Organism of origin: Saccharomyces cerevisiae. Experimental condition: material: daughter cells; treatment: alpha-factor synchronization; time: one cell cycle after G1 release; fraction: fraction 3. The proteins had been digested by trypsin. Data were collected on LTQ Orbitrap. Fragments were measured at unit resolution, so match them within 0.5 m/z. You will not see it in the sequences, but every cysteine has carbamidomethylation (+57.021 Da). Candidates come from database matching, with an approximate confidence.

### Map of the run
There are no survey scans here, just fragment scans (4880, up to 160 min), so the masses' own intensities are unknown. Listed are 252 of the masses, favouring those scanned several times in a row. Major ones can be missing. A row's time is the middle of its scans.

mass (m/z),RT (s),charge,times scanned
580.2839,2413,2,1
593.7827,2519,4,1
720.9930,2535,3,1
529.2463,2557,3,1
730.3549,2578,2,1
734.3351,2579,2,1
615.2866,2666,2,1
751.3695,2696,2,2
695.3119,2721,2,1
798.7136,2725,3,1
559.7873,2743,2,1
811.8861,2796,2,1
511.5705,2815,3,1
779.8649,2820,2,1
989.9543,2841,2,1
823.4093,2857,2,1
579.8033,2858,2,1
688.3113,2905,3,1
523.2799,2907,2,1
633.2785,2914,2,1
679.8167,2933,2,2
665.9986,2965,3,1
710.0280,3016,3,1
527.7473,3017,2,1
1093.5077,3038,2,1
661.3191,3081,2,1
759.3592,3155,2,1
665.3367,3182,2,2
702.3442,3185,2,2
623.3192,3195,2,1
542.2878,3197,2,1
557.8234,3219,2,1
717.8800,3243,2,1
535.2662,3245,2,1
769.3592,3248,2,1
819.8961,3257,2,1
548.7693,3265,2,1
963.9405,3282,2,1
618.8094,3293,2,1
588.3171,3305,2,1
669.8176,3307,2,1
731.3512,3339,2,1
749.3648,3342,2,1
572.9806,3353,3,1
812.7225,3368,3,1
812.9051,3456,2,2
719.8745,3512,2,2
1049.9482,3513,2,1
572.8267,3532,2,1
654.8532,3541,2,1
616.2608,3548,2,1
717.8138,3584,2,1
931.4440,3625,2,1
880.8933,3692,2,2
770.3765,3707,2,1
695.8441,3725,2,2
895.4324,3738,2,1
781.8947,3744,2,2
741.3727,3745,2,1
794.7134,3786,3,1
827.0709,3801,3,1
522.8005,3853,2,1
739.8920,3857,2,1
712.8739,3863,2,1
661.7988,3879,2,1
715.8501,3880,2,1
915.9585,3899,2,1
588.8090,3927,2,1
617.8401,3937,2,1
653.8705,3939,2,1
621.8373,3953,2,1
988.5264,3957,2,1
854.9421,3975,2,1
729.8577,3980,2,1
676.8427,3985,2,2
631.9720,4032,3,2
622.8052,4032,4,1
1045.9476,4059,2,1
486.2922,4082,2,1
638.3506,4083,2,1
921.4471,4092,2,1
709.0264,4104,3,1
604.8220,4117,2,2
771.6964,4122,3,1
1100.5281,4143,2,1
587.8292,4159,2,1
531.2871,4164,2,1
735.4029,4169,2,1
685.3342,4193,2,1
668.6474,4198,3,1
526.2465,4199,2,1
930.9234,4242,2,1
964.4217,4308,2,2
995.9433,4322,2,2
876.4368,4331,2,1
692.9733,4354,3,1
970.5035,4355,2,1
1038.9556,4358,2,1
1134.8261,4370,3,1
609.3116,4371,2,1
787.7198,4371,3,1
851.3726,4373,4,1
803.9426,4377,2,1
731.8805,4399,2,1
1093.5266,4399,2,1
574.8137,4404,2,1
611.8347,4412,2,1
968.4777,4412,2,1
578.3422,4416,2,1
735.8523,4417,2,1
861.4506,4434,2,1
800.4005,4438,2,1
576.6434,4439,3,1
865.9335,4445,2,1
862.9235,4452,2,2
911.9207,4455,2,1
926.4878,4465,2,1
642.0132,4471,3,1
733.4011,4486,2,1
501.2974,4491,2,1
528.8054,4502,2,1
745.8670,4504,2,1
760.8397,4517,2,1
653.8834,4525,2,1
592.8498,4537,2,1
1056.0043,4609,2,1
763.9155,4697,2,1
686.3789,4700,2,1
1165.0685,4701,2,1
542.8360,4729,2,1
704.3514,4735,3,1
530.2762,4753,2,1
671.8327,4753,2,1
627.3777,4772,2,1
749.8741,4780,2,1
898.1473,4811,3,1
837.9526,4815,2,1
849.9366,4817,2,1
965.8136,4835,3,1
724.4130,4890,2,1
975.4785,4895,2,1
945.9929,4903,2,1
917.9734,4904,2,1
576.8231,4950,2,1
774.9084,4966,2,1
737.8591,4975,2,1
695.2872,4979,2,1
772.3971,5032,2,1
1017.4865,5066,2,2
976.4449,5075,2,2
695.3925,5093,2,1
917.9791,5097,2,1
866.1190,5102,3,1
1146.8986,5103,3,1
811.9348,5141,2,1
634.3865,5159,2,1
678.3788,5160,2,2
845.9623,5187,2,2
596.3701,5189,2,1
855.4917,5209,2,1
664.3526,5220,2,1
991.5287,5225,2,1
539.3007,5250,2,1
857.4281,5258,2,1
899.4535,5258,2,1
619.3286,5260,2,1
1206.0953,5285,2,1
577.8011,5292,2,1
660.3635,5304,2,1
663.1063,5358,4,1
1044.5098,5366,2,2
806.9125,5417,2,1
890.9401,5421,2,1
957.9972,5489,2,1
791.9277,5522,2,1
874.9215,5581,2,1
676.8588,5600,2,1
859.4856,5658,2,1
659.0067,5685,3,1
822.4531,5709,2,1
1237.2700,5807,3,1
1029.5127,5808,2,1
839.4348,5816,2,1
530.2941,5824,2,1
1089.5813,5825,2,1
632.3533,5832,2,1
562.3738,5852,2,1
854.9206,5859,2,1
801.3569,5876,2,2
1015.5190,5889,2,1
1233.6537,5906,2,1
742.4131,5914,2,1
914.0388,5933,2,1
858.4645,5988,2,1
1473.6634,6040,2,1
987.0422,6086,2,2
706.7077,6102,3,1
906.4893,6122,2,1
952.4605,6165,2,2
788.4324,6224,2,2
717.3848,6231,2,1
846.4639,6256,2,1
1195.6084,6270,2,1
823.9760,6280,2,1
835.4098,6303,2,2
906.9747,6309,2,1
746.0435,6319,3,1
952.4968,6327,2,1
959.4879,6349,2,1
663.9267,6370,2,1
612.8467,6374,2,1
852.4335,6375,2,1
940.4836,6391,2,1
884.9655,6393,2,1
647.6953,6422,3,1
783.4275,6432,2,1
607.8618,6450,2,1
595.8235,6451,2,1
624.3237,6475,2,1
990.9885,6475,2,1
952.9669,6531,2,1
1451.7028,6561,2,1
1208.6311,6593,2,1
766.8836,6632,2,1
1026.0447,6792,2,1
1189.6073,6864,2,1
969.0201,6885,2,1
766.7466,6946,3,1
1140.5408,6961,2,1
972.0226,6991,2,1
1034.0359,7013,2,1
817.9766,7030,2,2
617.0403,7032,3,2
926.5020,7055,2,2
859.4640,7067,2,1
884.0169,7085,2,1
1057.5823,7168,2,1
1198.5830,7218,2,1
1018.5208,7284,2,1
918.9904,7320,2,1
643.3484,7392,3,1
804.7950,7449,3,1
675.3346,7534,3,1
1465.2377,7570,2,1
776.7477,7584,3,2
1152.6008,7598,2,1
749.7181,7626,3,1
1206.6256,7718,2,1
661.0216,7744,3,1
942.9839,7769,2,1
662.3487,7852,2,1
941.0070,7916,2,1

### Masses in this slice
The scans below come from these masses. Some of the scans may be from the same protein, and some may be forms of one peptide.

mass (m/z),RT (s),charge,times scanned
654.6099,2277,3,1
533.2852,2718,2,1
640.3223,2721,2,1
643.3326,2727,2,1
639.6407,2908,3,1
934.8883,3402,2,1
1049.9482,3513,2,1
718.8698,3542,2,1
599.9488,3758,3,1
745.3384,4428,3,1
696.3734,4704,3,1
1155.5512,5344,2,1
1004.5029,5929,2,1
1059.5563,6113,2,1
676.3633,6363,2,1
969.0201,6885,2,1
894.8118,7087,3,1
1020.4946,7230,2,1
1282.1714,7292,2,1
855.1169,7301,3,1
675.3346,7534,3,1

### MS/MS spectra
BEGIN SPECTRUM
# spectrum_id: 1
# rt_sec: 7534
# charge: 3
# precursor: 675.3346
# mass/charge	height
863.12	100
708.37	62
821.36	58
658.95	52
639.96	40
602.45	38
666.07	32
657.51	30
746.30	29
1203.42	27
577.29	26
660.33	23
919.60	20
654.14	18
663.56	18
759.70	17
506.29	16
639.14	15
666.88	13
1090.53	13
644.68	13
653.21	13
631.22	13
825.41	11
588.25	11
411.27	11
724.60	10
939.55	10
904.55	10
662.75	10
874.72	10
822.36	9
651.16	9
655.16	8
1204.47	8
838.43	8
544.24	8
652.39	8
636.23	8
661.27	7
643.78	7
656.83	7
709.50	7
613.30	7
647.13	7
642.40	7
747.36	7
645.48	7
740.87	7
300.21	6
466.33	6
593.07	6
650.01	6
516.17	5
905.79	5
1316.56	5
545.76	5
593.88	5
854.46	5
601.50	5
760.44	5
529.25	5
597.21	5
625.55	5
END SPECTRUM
Peak annotations: {"863.12": "y15 2+", "708.37": "y6", "821.36": "y7", "658.95": "b12 2+", "639.96": "y11 2+", "602.45": "b11 2+", "746.30": "b7", "1203.42": "b11", "577.29": "y5", "919.60": "y16 2+", "759.70": "b14 2+", "506.29": "y4", "1090.53": "b10", "825.41": "b15 2+", "411.27": "y7 2+", "724.60": "b13 2+", "939.55": "b17 2+", "874.72": "b16 2+", "822.36": "y7 13C", "1204.47": "b11 13C", "544.24": "b5", "709.50": "y6 13C", "747.36": "b7 13C", "740.87": "y13 2+", "300.21": "b3", "650.01": "b12-H2O 2+", "1316.56": "b12", "545.76": "b10 2+"}
Best hit: GELPFMATENIIMAMVEK
Chance of being right: 0.99
Other contenders: none
From: Adenylosuccinate lyase (ADE13, Q05911)

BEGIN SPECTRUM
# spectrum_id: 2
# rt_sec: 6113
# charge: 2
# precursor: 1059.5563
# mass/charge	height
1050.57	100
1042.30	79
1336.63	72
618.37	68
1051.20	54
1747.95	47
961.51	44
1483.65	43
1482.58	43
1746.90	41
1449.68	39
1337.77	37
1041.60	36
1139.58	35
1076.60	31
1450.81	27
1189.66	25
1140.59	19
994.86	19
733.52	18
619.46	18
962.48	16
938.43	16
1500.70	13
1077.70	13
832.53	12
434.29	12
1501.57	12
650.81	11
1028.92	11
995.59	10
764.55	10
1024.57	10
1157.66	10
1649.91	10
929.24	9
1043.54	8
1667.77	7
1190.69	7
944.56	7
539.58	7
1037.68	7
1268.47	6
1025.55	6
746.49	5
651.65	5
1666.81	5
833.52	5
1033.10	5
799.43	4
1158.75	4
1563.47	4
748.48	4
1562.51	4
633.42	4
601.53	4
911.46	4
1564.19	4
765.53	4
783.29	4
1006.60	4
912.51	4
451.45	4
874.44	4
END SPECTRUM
Peak annotations: {"1050.57": "precursor-H2O 2+", "1336.63": "y12", "618.37": "y6", "1747.95": "y16 13C", "961.51": "y9", "1746.90": "y16", "1449.68": "y13", "1337.77": "y12 13C", "1139.58": "b10-H2O", "1076.60": "y10", "1450.81": "y13 13C", "1189.66": "y11", "994.86": "y18 2+", "733.52": "y7", "619.46": "y6 13C", "962.48": "y9 13C", "938.43": "y17 2+", "1500.70": "b13", "1077.70": "y10 13C", "832.53": "y8", "434.29": "y4", "1501.57": "b13 13C", "764.55": "b7-H2O", "1024.57": "b9-H2O", "1157.66": "b10", "1649.91": "y15", "929.24": "y17-H2O 2+ or b8", "1667.77": "b15-NH3", "1190.69": "y11 13C", "944.56": "y9-NH3", "1268.47": "b11-H2O", "1666.81": "b15-H2O", "833.52": "y8 13C", "1158.75": "b10 13C", "911.46": "b8-H2O"}
Best hit: ENKPSIIFIDEVDALTGTR
Chance of being right: 0.99
Other contenders: none
From: Vacuolar protein sorting-associated protein 4 (VPS4, P52917)

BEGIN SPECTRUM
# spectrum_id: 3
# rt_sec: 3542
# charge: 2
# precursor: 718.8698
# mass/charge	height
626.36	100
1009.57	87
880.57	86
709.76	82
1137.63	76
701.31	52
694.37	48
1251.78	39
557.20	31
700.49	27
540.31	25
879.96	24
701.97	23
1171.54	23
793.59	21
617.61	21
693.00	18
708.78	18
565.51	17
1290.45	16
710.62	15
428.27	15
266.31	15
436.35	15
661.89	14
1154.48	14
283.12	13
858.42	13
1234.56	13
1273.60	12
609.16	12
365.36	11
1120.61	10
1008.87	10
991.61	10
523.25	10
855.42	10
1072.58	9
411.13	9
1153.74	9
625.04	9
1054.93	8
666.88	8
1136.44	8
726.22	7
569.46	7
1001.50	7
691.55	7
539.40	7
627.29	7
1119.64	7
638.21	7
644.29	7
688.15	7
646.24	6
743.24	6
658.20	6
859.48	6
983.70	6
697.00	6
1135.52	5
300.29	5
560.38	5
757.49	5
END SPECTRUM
Peak annotations: {"626.36": "y11 2+", "1009.57": "y9", "880.57": "y8", "709.76": "precursor-H2O 2+", "1137.63": "y10", "694.37": "y6", "1251.78": "y11", "557.20": "b5", "540.31": "b5-NH3", "1171.54": "b11", "793.59": "y7", "565.51": "y5", "428.27": "b4", "266.31": "y2", "436.35": "y4", "661.89": "y12 2+", "1154.48": "b11-NH3", "283.12": "b3-NH3", "365.36": "y3", "1120.61": "y10-NH3", "991.61": "y9-H2O", "855.42": "b8-NH3", "1072.58": "b10", "411.13": "b4-NH3", "726.22": "b7-NH3", "569.46": "y10 2+", "1001.50": "b9", "539.40": "b5-H2O", "1119.64": "y10-H2O", "644.29": "b6", "743.24": "b7", "300.29": "b3", "560.38": "y10-H2O 2+"}
Best hit: NANQESVEEAVLK(+6)
Chance of being right: 0.99
Other contenders: none
From: DNA-binding protein REB1 (REB1, P21538)

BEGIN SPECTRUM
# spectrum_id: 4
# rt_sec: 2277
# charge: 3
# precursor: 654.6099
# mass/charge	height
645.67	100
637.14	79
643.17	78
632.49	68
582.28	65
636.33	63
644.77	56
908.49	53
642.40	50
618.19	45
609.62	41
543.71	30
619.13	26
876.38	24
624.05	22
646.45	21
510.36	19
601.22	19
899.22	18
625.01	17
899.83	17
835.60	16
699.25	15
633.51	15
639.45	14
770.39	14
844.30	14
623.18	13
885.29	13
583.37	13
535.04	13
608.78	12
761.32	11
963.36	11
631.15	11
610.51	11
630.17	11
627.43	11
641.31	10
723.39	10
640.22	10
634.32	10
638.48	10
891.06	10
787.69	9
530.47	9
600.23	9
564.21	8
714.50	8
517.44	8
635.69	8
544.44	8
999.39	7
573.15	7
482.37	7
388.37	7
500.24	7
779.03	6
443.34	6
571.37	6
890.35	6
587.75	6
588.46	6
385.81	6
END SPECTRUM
Peak annotations: {"632.49": "y11 2+", "908.49": "b16 2+", "543.71": "b10 2+", "876.38": "y7", "601.22": "b11 2+", "699.25": "b6", "770.39": "b7", "844.30": "b15 2+", "885.29": "b8", "761.32": "y6", "963.36": "y8", "723.39": "b13 2+", "787.69": "b14 2+", "517.44": "y4", "999.39": "b9", "482.37": "y8 2+", "388.37": "y3", "443.34": "b8 2+", "571.37": "b5", "587.75": "y10-H2O 2+", "385.81": "b7 2+"}
Best hit: HNMSTQADNSDDEELQK
Chance of being right: 0.99
Other contenders: none
From: Class E vacuolar protein-sorting machinery protein HSE1 (HSE1, P38753)

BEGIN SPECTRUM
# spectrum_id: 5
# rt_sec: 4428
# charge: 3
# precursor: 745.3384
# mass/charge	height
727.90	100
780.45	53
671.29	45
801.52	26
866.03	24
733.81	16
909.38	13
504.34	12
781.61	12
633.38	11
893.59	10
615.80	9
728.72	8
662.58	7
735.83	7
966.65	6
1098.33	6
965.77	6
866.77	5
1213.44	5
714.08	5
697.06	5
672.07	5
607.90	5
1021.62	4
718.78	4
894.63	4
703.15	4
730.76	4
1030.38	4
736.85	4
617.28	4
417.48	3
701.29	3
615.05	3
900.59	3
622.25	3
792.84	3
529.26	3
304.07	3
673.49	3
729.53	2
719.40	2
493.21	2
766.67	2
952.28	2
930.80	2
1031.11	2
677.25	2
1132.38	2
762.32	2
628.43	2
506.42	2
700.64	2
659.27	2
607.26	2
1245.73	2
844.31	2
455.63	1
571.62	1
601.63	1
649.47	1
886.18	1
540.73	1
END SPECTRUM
Peak annotations: {"727.90": "b12 2+", "780.45": "y6", "671.29": "b11 2+", "801.52": "b13 2+", "866.03": "b14 2+", "909.38": "b15 2+", "504.34": "y4", "781.61": "y6 13C", "633.38": "y5", "893.59": "y7", "1213.44": "b10", "1021.62": "y8", "894.63": "y7 13C", "304.07": "y2"}
Best hit: LHETHDDYSDQIFESLER
Chance of being right: 0.99
Other contenders: none
From: Phosphomevalonate kinase (ERG8, P24521)

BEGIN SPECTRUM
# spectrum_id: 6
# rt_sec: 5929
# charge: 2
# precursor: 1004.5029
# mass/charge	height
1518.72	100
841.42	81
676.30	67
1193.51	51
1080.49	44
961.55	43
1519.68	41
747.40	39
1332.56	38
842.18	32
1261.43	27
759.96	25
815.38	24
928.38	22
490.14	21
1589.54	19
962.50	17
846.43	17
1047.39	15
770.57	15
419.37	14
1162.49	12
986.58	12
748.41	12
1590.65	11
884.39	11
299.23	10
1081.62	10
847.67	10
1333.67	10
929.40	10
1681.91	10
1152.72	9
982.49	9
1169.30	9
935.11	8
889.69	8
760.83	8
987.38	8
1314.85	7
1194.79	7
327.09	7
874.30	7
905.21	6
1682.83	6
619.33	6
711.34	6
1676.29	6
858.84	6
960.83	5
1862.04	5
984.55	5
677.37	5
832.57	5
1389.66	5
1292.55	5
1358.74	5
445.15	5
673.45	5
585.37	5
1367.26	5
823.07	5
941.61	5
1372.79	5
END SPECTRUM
Peak annotations: {"1518.72": "y15", "841.42": "y16 2+", "1193.51": "y12", "1080.49": "y11", "1519.68": "y15 13C", "759.96": "y15 2+", "815.38": "b6", "928.38": "b7", "490.14": "b3", "1081.62": "y11 13C", "929.40": "b7 13C", "1681.91": "y16", "327.09": "b2", "1682.83": "y16 13C", "711.34": "y14 2+", "832.57": "y16-H2O 2+", "1292.55": "y13"}
Best hit: YYYPEVILDVAGEASNAK(+6)
Chance of being right: 0.70
Other contenders: none
From: Mannosyl-oligosaccharide glucosidase (CWH41, P53008), if the peptide is right

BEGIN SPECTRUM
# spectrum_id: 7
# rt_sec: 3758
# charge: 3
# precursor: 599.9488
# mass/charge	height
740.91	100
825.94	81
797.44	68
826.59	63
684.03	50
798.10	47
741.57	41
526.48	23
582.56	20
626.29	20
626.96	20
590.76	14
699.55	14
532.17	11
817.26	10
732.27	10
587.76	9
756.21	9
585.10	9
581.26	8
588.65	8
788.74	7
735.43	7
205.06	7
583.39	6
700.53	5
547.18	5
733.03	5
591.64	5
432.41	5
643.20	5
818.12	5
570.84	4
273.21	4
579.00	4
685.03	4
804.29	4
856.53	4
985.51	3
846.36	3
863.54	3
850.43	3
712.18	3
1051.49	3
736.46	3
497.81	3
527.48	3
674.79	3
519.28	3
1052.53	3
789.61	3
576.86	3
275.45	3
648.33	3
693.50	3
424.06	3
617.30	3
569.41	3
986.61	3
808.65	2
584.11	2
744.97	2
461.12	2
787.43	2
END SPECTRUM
Peak annotations: {"740.91": "y13 2+", "825.94": "y15 2+", "797.44": "y14 2+", "826.59": "b15 2+", "684.03": "y12 2+", "526.48": "y9 2+", "582.56": "y10 2+", "626.29": "y11 2+", "532.17": "b10 2+ or y14 3+", "732.27": "y13-NH3 2+ or y13-H2O 2+", "735.43": "y6", "205.06": "b2", "547.18": "b5", "804.29": "b8", "846.36": "y7-NH3", "863.54": "y7", "1051.49": "y9", "736.46": "y6 13C", "497.81": "y8 2+", "519.28": "y4", "648.33": "y5"}
Best hit: FGLNDSLGMQSEDEKK
Chance of being right: 0.99
Other contenders: none
From: AP-2 complex subunit mu (APM4, Q99186)

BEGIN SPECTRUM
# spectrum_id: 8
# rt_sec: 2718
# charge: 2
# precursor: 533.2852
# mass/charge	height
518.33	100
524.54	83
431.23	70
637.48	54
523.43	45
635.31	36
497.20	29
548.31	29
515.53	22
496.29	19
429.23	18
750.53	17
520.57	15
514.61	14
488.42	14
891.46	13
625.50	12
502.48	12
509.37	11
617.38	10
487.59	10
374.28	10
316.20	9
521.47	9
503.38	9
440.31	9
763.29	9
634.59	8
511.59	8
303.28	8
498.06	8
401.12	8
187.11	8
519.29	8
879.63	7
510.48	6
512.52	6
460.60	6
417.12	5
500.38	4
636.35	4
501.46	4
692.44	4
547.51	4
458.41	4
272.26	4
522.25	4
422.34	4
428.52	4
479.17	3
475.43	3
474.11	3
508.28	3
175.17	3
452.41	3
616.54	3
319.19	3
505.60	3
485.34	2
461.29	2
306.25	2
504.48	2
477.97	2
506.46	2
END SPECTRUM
Peak annotations: none
Best hit: no reliable match

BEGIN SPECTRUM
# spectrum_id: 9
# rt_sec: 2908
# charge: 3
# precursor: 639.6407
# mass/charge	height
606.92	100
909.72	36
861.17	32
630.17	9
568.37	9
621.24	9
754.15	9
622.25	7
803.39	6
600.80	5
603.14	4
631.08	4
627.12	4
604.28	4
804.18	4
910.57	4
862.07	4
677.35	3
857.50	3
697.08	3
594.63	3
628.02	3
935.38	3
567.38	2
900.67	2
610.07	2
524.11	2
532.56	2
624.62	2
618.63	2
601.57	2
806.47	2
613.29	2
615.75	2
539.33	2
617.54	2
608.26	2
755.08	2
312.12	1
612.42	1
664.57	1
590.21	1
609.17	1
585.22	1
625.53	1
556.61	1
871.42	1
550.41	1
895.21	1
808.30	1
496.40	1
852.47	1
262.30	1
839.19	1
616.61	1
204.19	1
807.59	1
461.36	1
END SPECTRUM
Peak annotations: {"606.92": "y16 3+", "909.72": "y16 2+", "861.17": "y15 2+", "568.37": "y15-H2O 3+", "621.24": "b6-NH3 or b11 2+", "754.15": "y13 2+", "803.39": "y14 2+", "677.35": "y6", "857.50": "b15 2+", "697.08": "y12 2+", "935.38": "y8", "532.56": "y9 2+"}
Best hit: VPDVNISEKEESEQEGK
Chance of being right: 0.99
Other contenders: none
From: Oxidation resistance protein 1 (OXR1, Q08952)

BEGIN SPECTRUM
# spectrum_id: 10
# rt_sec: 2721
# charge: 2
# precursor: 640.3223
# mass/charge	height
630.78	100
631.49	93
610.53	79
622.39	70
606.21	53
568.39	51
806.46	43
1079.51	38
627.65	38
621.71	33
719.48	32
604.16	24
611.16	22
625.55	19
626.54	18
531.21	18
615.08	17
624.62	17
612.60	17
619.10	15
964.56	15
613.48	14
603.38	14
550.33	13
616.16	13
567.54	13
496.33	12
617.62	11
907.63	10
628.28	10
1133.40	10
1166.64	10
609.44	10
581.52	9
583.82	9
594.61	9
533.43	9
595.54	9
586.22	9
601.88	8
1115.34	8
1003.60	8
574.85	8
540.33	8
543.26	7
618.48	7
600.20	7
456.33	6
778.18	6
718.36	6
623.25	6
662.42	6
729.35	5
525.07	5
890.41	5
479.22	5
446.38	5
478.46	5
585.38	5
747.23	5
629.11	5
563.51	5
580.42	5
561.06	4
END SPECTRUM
Peak annotations: {"631.49": "precursor-H2O 2+", "806.46": "y8", "1079.51": "y11", "719.48": "y7", "964.56": "y10", "907.63": "y9", "1133.40": "b12", "1166.64": "y12", "583.82": "y12 2+", "533.43": "y5", "540.33": "y11 2+", "543.26": "b6-H2O", "600.20": "b7-H2O", "456.33": "b5-H2O", "662.42": "y6", "729.35": "b8-H2O", "890.41": "y9-NH3", "446.38": "y4", "747.23": "b8"}
Best hit: ISDGTSGESSLVK
Chance of being right: 0.99
Other contenders: none
From: Pro-apoptotic serine protease NMA111 (NMA111, P53920)

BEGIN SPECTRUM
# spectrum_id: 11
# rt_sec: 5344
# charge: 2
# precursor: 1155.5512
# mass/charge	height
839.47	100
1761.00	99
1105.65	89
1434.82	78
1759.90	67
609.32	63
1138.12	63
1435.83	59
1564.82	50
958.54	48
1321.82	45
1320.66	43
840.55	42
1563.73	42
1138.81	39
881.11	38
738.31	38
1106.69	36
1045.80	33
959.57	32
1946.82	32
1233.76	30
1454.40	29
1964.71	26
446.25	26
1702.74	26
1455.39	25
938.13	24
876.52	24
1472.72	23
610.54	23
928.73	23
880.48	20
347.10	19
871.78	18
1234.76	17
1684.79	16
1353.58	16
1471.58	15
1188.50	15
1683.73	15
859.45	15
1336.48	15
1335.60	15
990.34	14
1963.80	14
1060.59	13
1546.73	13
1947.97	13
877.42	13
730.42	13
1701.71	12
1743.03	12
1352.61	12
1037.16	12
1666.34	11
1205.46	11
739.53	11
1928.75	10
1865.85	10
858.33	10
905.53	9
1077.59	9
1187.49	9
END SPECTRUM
Peak annotations: {"1105.65": "y9", "1434.82": "y12", "1759.90": "y15", "1435.83": "y12 13C", "1564.82": "y13 13C", "958.54": "y8", "1320.66": "y11", "1563.73": "y13", "1106.69": "y9 13C", "1045.80": "y18 2+", "959.57": "y8 13C", "1233.76": "y10", "876.52": "b8", "880.48": "y15 2+", "1234.76": "y10 13C", "1188.50": "b11-NH3", "859.45": "b8-NH3", "1336.48": "b12-NH3 13C", "1335.60": "b12-NH3", "990.34": "b9", "1546.73": "y13-NH3", "877.42": "b8 13C", "730.42": "b7-NH3", "1352.61": "b12", "1205.46": "b11", "858.33": "b8-H2O", "1077.59": "b10", "1187.49": "b11-H2O"}
Best hit: GYSENPVENSQFLTEYVATR(+6)
Chance of being right: 0.90
Other contenders: none
From: Mitogen-activated protein kinase SLT2/MPK1 (SLT2, Q00772)

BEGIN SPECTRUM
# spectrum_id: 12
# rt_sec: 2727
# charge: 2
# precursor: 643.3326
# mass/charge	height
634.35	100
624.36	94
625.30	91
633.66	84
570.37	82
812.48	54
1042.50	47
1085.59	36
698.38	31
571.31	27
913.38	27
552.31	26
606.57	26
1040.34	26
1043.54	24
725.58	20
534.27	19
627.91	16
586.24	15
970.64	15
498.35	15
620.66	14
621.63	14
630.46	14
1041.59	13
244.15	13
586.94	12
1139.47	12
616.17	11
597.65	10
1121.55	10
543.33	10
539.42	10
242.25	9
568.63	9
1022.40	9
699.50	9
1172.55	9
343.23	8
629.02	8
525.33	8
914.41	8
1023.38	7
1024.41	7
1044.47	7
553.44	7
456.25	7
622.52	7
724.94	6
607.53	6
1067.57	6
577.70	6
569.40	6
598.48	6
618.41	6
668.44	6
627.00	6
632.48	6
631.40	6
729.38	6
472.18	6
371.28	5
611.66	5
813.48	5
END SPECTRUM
Compared with scan 10, this peptide measures about 6.02 Da heavier. Shifted by that mass: scan 10's y5 to 539.42, y6 to 668.44, y7 to 725.58, y8 to 812.48, y9 to 913.38.
Peak annotations: {"634.35": "precursor-H2O 2+", "812.48": "y8", "1085.59": "y11", "913.38": "y9", "725.58": "y7", "970.64": "y10", "586.94": "y12 2+", "543.33": "b6-H2O or y11 2+", "539.42": "y5", "1172.55": "y12", "914.41": "y9 13C", "456.25": "b5-H2O", "1067.57": "y11-H2O", "618.41": "b7", "668.44": "y6", "729.38": "b8-H2O", "813.48": "y8 13C"}
Best hit: ISDGTSGESSLVK(+6)
Chance of being right: 0.99
Other contenders: none
From: Pro-apoptotic serine protease NMA111 (NMA111, P53920)

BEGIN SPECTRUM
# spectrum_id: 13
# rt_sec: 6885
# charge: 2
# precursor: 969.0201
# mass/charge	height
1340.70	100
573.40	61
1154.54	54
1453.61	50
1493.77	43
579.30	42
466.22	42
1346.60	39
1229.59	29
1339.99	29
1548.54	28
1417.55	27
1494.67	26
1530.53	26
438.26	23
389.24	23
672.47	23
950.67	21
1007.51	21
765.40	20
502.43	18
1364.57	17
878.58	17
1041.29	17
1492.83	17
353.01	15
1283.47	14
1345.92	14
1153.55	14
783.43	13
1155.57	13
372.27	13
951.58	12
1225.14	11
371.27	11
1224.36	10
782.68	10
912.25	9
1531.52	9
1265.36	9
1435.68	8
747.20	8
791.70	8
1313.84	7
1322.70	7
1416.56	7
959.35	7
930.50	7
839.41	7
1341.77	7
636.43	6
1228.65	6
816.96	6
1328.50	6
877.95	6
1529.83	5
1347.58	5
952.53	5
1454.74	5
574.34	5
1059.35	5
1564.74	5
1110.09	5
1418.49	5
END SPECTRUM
Peak annotations: {"1340.70": "y12", "1154.54": "y10", "1453.61": "y13", "579.30": "y5", "466.22": "b5-H2O", "1007.51": "y9", "765.40": "b8-H2O", "878.58": "y8", "353.01": "b4-H2O", "783.43": "b8", "1155.57": "y10 13C", "371.27": "b4", "1435.68": "y13-H2O", "1322.70": "y12-H2O", "930.50": "b9", "1341.77": "y12 13C", "636.43": "b7-H2O", "1454.74": "y13 13C", "1059.35": "b10"}
Best hit: EPSGIIGEFESLVAIQNK(+6)
Chance of being right: 0.98
Other contenders: none
From: Probable dipeptidyl peptidase 3 (YOL057W, Q08225)

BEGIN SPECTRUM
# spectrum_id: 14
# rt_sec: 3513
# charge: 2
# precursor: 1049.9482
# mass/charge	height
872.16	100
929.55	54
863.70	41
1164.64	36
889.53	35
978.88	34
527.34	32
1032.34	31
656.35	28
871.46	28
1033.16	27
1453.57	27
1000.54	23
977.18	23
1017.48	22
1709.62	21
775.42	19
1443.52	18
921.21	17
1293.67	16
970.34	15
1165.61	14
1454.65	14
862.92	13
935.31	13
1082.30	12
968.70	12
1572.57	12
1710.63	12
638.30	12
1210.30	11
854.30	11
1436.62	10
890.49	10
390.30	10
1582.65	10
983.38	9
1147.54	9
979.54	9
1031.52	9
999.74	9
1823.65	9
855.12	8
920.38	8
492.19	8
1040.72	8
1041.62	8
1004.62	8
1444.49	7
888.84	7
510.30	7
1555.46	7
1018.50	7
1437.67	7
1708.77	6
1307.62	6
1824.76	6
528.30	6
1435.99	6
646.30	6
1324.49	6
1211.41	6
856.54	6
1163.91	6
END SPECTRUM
Peak annotations: {"872.16": "y13 2+", "929.55": "y14 2+", "1164.64": "y9", "889.53": "y7", "978.88": "y15 2+", "871.46": "y7-H2O", "1453.57": "y11", "1000.54": "y8-NH3", "1017.48": "y8", "775.42": "y6", "1293.67": "y10", "1165.61": "y9 13C", "1454.65": "y11 13C", "862.92": "y13-H2O 2+", "935.31": "b8", "1082.30": "b9", "638.30": "y10-H2O 2+", "1436.62": "y11-NH3", "890.49": "y7 13C", "1582.65": "y12", "1147.54": "y9-NH3", "920.38": "y14-H2O 2+", "1018.50": "y8 13C", "1307.62": "b11-NH3", "646.30": "b6", "1324.49": "b11"}
Best hit: AAVDCECEFQNLEHNEK(+6)
Chance of being right: 0.99
Other contenders: none
From: Uncharacterized protein YPR148C (YPR148C, Q06523)

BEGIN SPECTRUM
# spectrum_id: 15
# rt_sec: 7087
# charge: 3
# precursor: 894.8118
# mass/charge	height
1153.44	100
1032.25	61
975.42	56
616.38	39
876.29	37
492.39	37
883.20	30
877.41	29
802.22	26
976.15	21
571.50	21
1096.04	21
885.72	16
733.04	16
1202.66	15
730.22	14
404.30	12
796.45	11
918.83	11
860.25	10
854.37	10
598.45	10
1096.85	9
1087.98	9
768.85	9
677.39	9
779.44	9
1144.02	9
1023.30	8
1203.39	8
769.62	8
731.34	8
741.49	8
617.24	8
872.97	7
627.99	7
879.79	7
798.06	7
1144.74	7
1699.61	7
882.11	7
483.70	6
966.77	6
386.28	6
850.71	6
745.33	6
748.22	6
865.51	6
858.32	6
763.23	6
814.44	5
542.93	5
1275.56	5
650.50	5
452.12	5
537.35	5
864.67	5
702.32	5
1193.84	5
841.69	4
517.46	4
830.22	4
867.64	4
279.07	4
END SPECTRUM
Peak annotations: {"1153.44": "y20 2+", "1032.25": "y18 2+", "975.42": "b8 or y17 2+", "492.39": "y8 2+ or b4", "802.22": "y21 3+", "571.50": "y10 2+", "1096.04": "y19 2+", "1202.66": "y21 2+", "918.83": "y16 2+", "854.37": "y15 2+", "677.39": "y12 2+", "1144.02": "y20-H2O 2+", "1023.30": "y18-H2O 2+", "741.49": "y13 2+", "627.99": "y11 2+", "798.06": "y14 2+", "542.93": "y9 2+", "452.12": "y12 3+", "1193.84": "y21-H2O 2+", "830.22": "b7-NH3", "279.07": "b2"}
Best hit: DYVNQLNQILQVLGTPPDETLRR
Chance of being right: 0.99
Other contenders: none
From: Mitogen-activated protein kinase SLT2/MPK1 (SLT2, Q00772)

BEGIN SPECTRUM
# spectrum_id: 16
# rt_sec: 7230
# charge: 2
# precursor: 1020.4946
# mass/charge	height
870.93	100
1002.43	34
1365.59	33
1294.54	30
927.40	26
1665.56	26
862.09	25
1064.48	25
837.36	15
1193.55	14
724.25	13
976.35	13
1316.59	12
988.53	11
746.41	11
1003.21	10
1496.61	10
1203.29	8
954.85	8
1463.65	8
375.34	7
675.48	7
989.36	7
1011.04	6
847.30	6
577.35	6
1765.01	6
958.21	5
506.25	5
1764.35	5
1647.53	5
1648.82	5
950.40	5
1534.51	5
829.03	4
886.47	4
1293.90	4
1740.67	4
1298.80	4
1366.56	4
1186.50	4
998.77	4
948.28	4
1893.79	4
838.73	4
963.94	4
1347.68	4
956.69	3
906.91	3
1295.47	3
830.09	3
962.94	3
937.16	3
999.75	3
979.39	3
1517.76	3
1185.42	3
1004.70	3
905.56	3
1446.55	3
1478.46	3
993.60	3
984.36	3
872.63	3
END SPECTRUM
Compared with scan 1, this peptide measures about 15.99 Da heavier. The peaks in common include scan 1's b7, b12, y4 and y5. Shifted by that mass, divided by the ion's charge: that scan's y6 to 724.25, y7 to 837.36, y15 2+ to 870.93, y16 2+ to 927.40.
Peak annotations: {"870.93": "y15 2+", "1365.59": "y12", "1294.54": "y11", "927.40": "y16 2+", "1665.56": "b15", "862.09": "y15-H2O 2+", "1064.48": "y9", "837.36": "y7", "1193.55": "y10", "724.25": "y6", "976.35": "b9", "1316.59": "b12", "746.41": "b7", "1496.61": "y13", "1463.65": "b13", "847.30": "b8", "577.35": "y5", "506.25": "y4", "950.40": "y8", "1534.51": "b14", "1740.67": "y15", "1366.56": "y12 13C", "1186.50": "b11-NH3", "948.28": "a9", "1893.79": "b17", "1347.68": "y12-H2O", "1295.47": "y11 13C", "1517.76": "b14-NH3", "1185.42": "b11-H2O", "1446.55": "b13-NH3"}
Best hit: GELPFMATENIIM(ox)AMVEK
Chance of being right: 0.99
Other contenders: none
From: Adenylosuccinate lyase (ADE13, Q05911)

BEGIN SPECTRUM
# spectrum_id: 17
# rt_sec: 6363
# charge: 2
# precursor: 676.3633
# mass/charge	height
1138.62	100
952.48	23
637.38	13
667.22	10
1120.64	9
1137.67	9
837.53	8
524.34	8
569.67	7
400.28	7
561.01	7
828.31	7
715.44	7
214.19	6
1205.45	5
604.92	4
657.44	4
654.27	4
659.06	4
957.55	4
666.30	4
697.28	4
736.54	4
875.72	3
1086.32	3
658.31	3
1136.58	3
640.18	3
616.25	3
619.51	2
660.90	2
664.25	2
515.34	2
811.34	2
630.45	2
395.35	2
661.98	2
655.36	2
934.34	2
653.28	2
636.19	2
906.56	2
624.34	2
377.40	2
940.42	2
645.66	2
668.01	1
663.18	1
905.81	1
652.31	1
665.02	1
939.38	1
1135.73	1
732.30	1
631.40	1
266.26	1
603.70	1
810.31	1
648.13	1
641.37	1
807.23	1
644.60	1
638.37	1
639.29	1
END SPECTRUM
Peak annotations: {"1138.62": "y9", "952.48": "y8", "637.38": "y5", "667.22": "precursor-H2O 2+", "1120.64": "y9-H2O", "837.53": "y7", "524.34": "y4", "400.28": "b3", "828.31": "b7", "715.44": "b6", "214.19": "b2", "957.55": "b8", "697.28": "b6-H2O", "736.54": "y6", "616.25": "b5", "515.34": "b4", "811.34": "b7-NH3", "266.26": "y2", "638.37": "y5 13C"}
Best hit: NVWDTVIEELK(+6)
Chance of being right: 0.99
Other contenders: none
From: Suppressor of yeast profilin deletion (SYP1, P25623)

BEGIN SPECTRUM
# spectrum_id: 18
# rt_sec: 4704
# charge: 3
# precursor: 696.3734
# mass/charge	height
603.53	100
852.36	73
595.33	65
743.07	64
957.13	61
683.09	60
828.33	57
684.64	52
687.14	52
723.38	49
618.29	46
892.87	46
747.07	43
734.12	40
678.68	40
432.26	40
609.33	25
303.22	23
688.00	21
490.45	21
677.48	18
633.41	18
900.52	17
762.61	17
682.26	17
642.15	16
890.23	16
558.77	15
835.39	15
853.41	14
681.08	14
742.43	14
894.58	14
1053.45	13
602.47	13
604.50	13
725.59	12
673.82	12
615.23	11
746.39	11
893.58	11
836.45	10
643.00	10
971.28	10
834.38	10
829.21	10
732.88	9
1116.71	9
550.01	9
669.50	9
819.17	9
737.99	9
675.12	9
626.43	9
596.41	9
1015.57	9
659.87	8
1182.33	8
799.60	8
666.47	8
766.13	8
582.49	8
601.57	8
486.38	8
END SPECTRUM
Peak annotations: none
Best hit: no peptide assigned

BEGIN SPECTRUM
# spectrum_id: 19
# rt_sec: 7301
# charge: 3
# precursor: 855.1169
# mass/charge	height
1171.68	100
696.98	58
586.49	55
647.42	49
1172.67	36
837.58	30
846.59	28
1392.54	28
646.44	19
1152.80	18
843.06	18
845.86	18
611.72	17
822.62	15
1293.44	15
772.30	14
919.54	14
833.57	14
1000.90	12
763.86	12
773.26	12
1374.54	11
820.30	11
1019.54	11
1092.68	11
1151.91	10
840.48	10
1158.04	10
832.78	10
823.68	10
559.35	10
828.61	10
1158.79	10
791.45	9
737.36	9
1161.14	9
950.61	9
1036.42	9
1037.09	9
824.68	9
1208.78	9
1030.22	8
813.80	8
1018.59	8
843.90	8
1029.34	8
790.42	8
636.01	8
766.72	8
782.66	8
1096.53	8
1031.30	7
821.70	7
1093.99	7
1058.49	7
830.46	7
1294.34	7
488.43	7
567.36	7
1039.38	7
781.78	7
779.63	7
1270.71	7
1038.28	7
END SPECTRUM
Peak annotations: {"1171.68": "y11", "696.98": "b14 2+", "586.49": "y11 2+", "647.42": "b13 2+", "1172.67": "y11 13C", "846.59": "y8", "1392.54": "b14", "646.44": "y6", "1152.80": "b23 2+", "611.72": "b12 2+", "919.54": "b9", "559.35": "y5", "828.61": "y8-H2O", "636.01": "y12 2+", "830.46": "b8-H2O", "1270.71": "y12"}
Best hit: LSSSLCTVATMAAVPLDSLSADILK
Chance of being right: 0.90
Other contenders: none
From: Pro-apoptotic serine protease NMA111 (NMA111, P53920)

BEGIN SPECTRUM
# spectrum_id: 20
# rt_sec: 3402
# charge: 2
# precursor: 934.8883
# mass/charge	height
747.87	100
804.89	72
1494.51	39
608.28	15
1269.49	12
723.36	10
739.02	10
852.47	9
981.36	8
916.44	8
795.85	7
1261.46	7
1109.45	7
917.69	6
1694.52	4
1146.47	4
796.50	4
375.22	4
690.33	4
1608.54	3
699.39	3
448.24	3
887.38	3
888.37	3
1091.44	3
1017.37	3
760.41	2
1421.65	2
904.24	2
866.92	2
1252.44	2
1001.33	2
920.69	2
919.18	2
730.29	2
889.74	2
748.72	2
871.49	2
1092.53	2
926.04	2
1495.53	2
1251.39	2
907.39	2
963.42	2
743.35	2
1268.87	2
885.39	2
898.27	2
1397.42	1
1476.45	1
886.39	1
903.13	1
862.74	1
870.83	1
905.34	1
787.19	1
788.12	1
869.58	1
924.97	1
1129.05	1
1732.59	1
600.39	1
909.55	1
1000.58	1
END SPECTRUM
Peak annotations: {"747.87": "y11 2+", "804.89": "y12 2+", "1494.51": "y11", "608.28": "y4", "1269.49": "y9", "723.36": "y5", "739.02": "y11-H2O 2+", "852.47": "y6 or y13-H2O 2+", "981.36": "y7", "795.85": "y12-H2O 2+", "1261.46": "b10", "1109.45": "y8", "1694.52": "b13", "1146.47": "b9", "375.22": "b3", "690.33": "y10-H2O 2+", "1608.54": "y12", "699.39": "y10 2+", "448.24": "y3", "888.37": "b7", "1091.44": "y8-H2O", "1017.37": "b8", "760.41": "b6", "1421.65": "b11", "1252.44": "y9-NH3", "1092.53": "y8-H2O 13C", "1495.53": "y11 13C", "743.35": "b6-NH3"}
Best hit: FINPQCQEEDCCIR
Chance of being right: 0.99
Other contenders: none
From: AP-1-like transcription factor YAP3 (YAP3, P38749)

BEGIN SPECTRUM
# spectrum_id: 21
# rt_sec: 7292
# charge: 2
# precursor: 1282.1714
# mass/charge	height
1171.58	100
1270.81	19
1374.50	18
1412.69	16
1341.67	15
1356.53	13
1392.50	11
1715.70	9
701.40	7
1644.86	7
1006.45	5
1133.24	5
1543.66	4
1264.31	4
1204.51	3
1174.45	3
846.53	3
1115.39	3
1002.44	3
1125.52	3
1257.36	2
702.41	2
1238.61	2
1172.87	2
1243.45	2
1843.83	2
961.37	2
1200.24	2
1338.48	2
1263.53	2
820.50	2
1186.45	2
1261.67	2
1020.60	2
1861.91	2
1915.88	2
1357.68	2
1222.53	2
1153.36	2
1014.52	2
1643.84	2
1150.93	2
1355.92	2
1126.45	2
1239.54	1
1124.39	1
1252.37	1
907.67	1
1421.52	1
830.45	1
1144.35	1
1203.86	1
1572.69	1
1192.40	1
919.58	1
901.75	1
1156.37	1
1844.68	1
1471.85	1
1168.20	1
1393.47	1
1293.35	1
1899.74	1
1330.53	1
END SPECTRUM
The same neutral mass as scan 19, in a different charge state and at about the same time. The peaks in common include scan 19's b14, y8, y11 and y12.
Peak annotations: {"1171.58": "y11", "1270.81": "y12", "1374.50": "b14-H2O", "1412.69": "y14", "1341.67": "y13", "1392.50": "b14", "1715.70": "y17", "1644.86": "y16", "1543.66": "y15", "1204.51": "b12-H2O", "846.53": "y8", "1002.44": "b10-H2O", "961.37": "y9", "1393.47": "b14 13C"}
Best hit: LSSSLCTVATMAAVPLDSLSADILK
Chance of being right: 0.90
Other contenders: none
From: Pro-apoptotic serine protease NMA111 (NMA111, P53920)

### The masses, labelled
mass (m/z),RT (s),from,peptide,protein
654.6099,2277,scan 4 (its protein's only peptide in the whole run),HNMSTQADNSDDEELQK,HSE1 (rests on one peptide)
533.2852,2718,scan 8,unknown,-
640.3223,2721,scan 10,ISDGTSGESSLVK,NMA111
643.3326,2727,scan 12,ISDGTSGESSLVK(+6),NMA111
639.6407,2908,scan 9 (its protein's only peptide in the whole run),VPDVNISEKEESEQEGK,OXR1 (rests on one peptide)
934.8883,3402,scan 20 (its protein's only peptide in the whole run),FINPQCQEEDCCIR,YAP3 (rests on one peptide)
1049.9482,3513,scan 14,AAVDCECEFQNLEHNEK(+6),YPR148C
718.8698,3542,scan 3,NANQESVEEAVLK(+6),REB1
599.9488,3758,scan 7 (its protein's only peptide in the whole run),FGLNDSLGMQSEDEKK,APM4 (rests on one peptide)
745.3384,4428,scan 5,LHETHDDYSDQIFESLER,ERG8
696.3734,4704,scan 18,unknown,-
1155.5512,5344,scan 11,GYSENPVENSQFLTEYVATR(+6),SLT2
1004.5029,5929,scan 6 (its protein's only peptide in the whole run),YYYPEVILDVAGEASNAK(+6) (uncertain),"CWH41, if the peptide is right (rests on one peptide)"
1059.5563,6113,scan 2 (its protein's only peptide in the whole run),ENKPSIIFIDEVDALTGTR,VPS4 (rests on one peptide)
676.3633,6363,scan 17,NVWDTVIEELK(+6),SYP1
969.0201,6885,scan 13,EPSGIIGEFESLVAIQNK(+6),YOL057W
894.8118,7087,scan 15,DYVNQLNQILQVLGTPPDETLRR,SLT2
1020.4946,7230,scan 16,GELPFMATENIIM(ox)AMVEK,ADE13
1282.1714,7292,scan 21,LSSSLCTVATMAAVPLDSLSADILK,NMA111
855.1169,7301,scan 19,LSSSLCTVATMAAVPLDSLSADILK,NMA111
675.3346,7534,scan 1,GELPFMATENIIMAMVEK,ADE13

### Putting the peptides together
- Scans 10, 12, 19 and 21: 2 peptides of Pro-apoptotic serine protease NMA111 (NMA111, P53920). These scans cover residues 16-28 and 546-570 of its 997 residues.
- Scans 11 and 15: 2 peptides of Mitogen-activated protein kinase SLT2/MPK1 (SLT2, Q00772). These scans cover residues 177-196 and 237-259 of its 484 residues.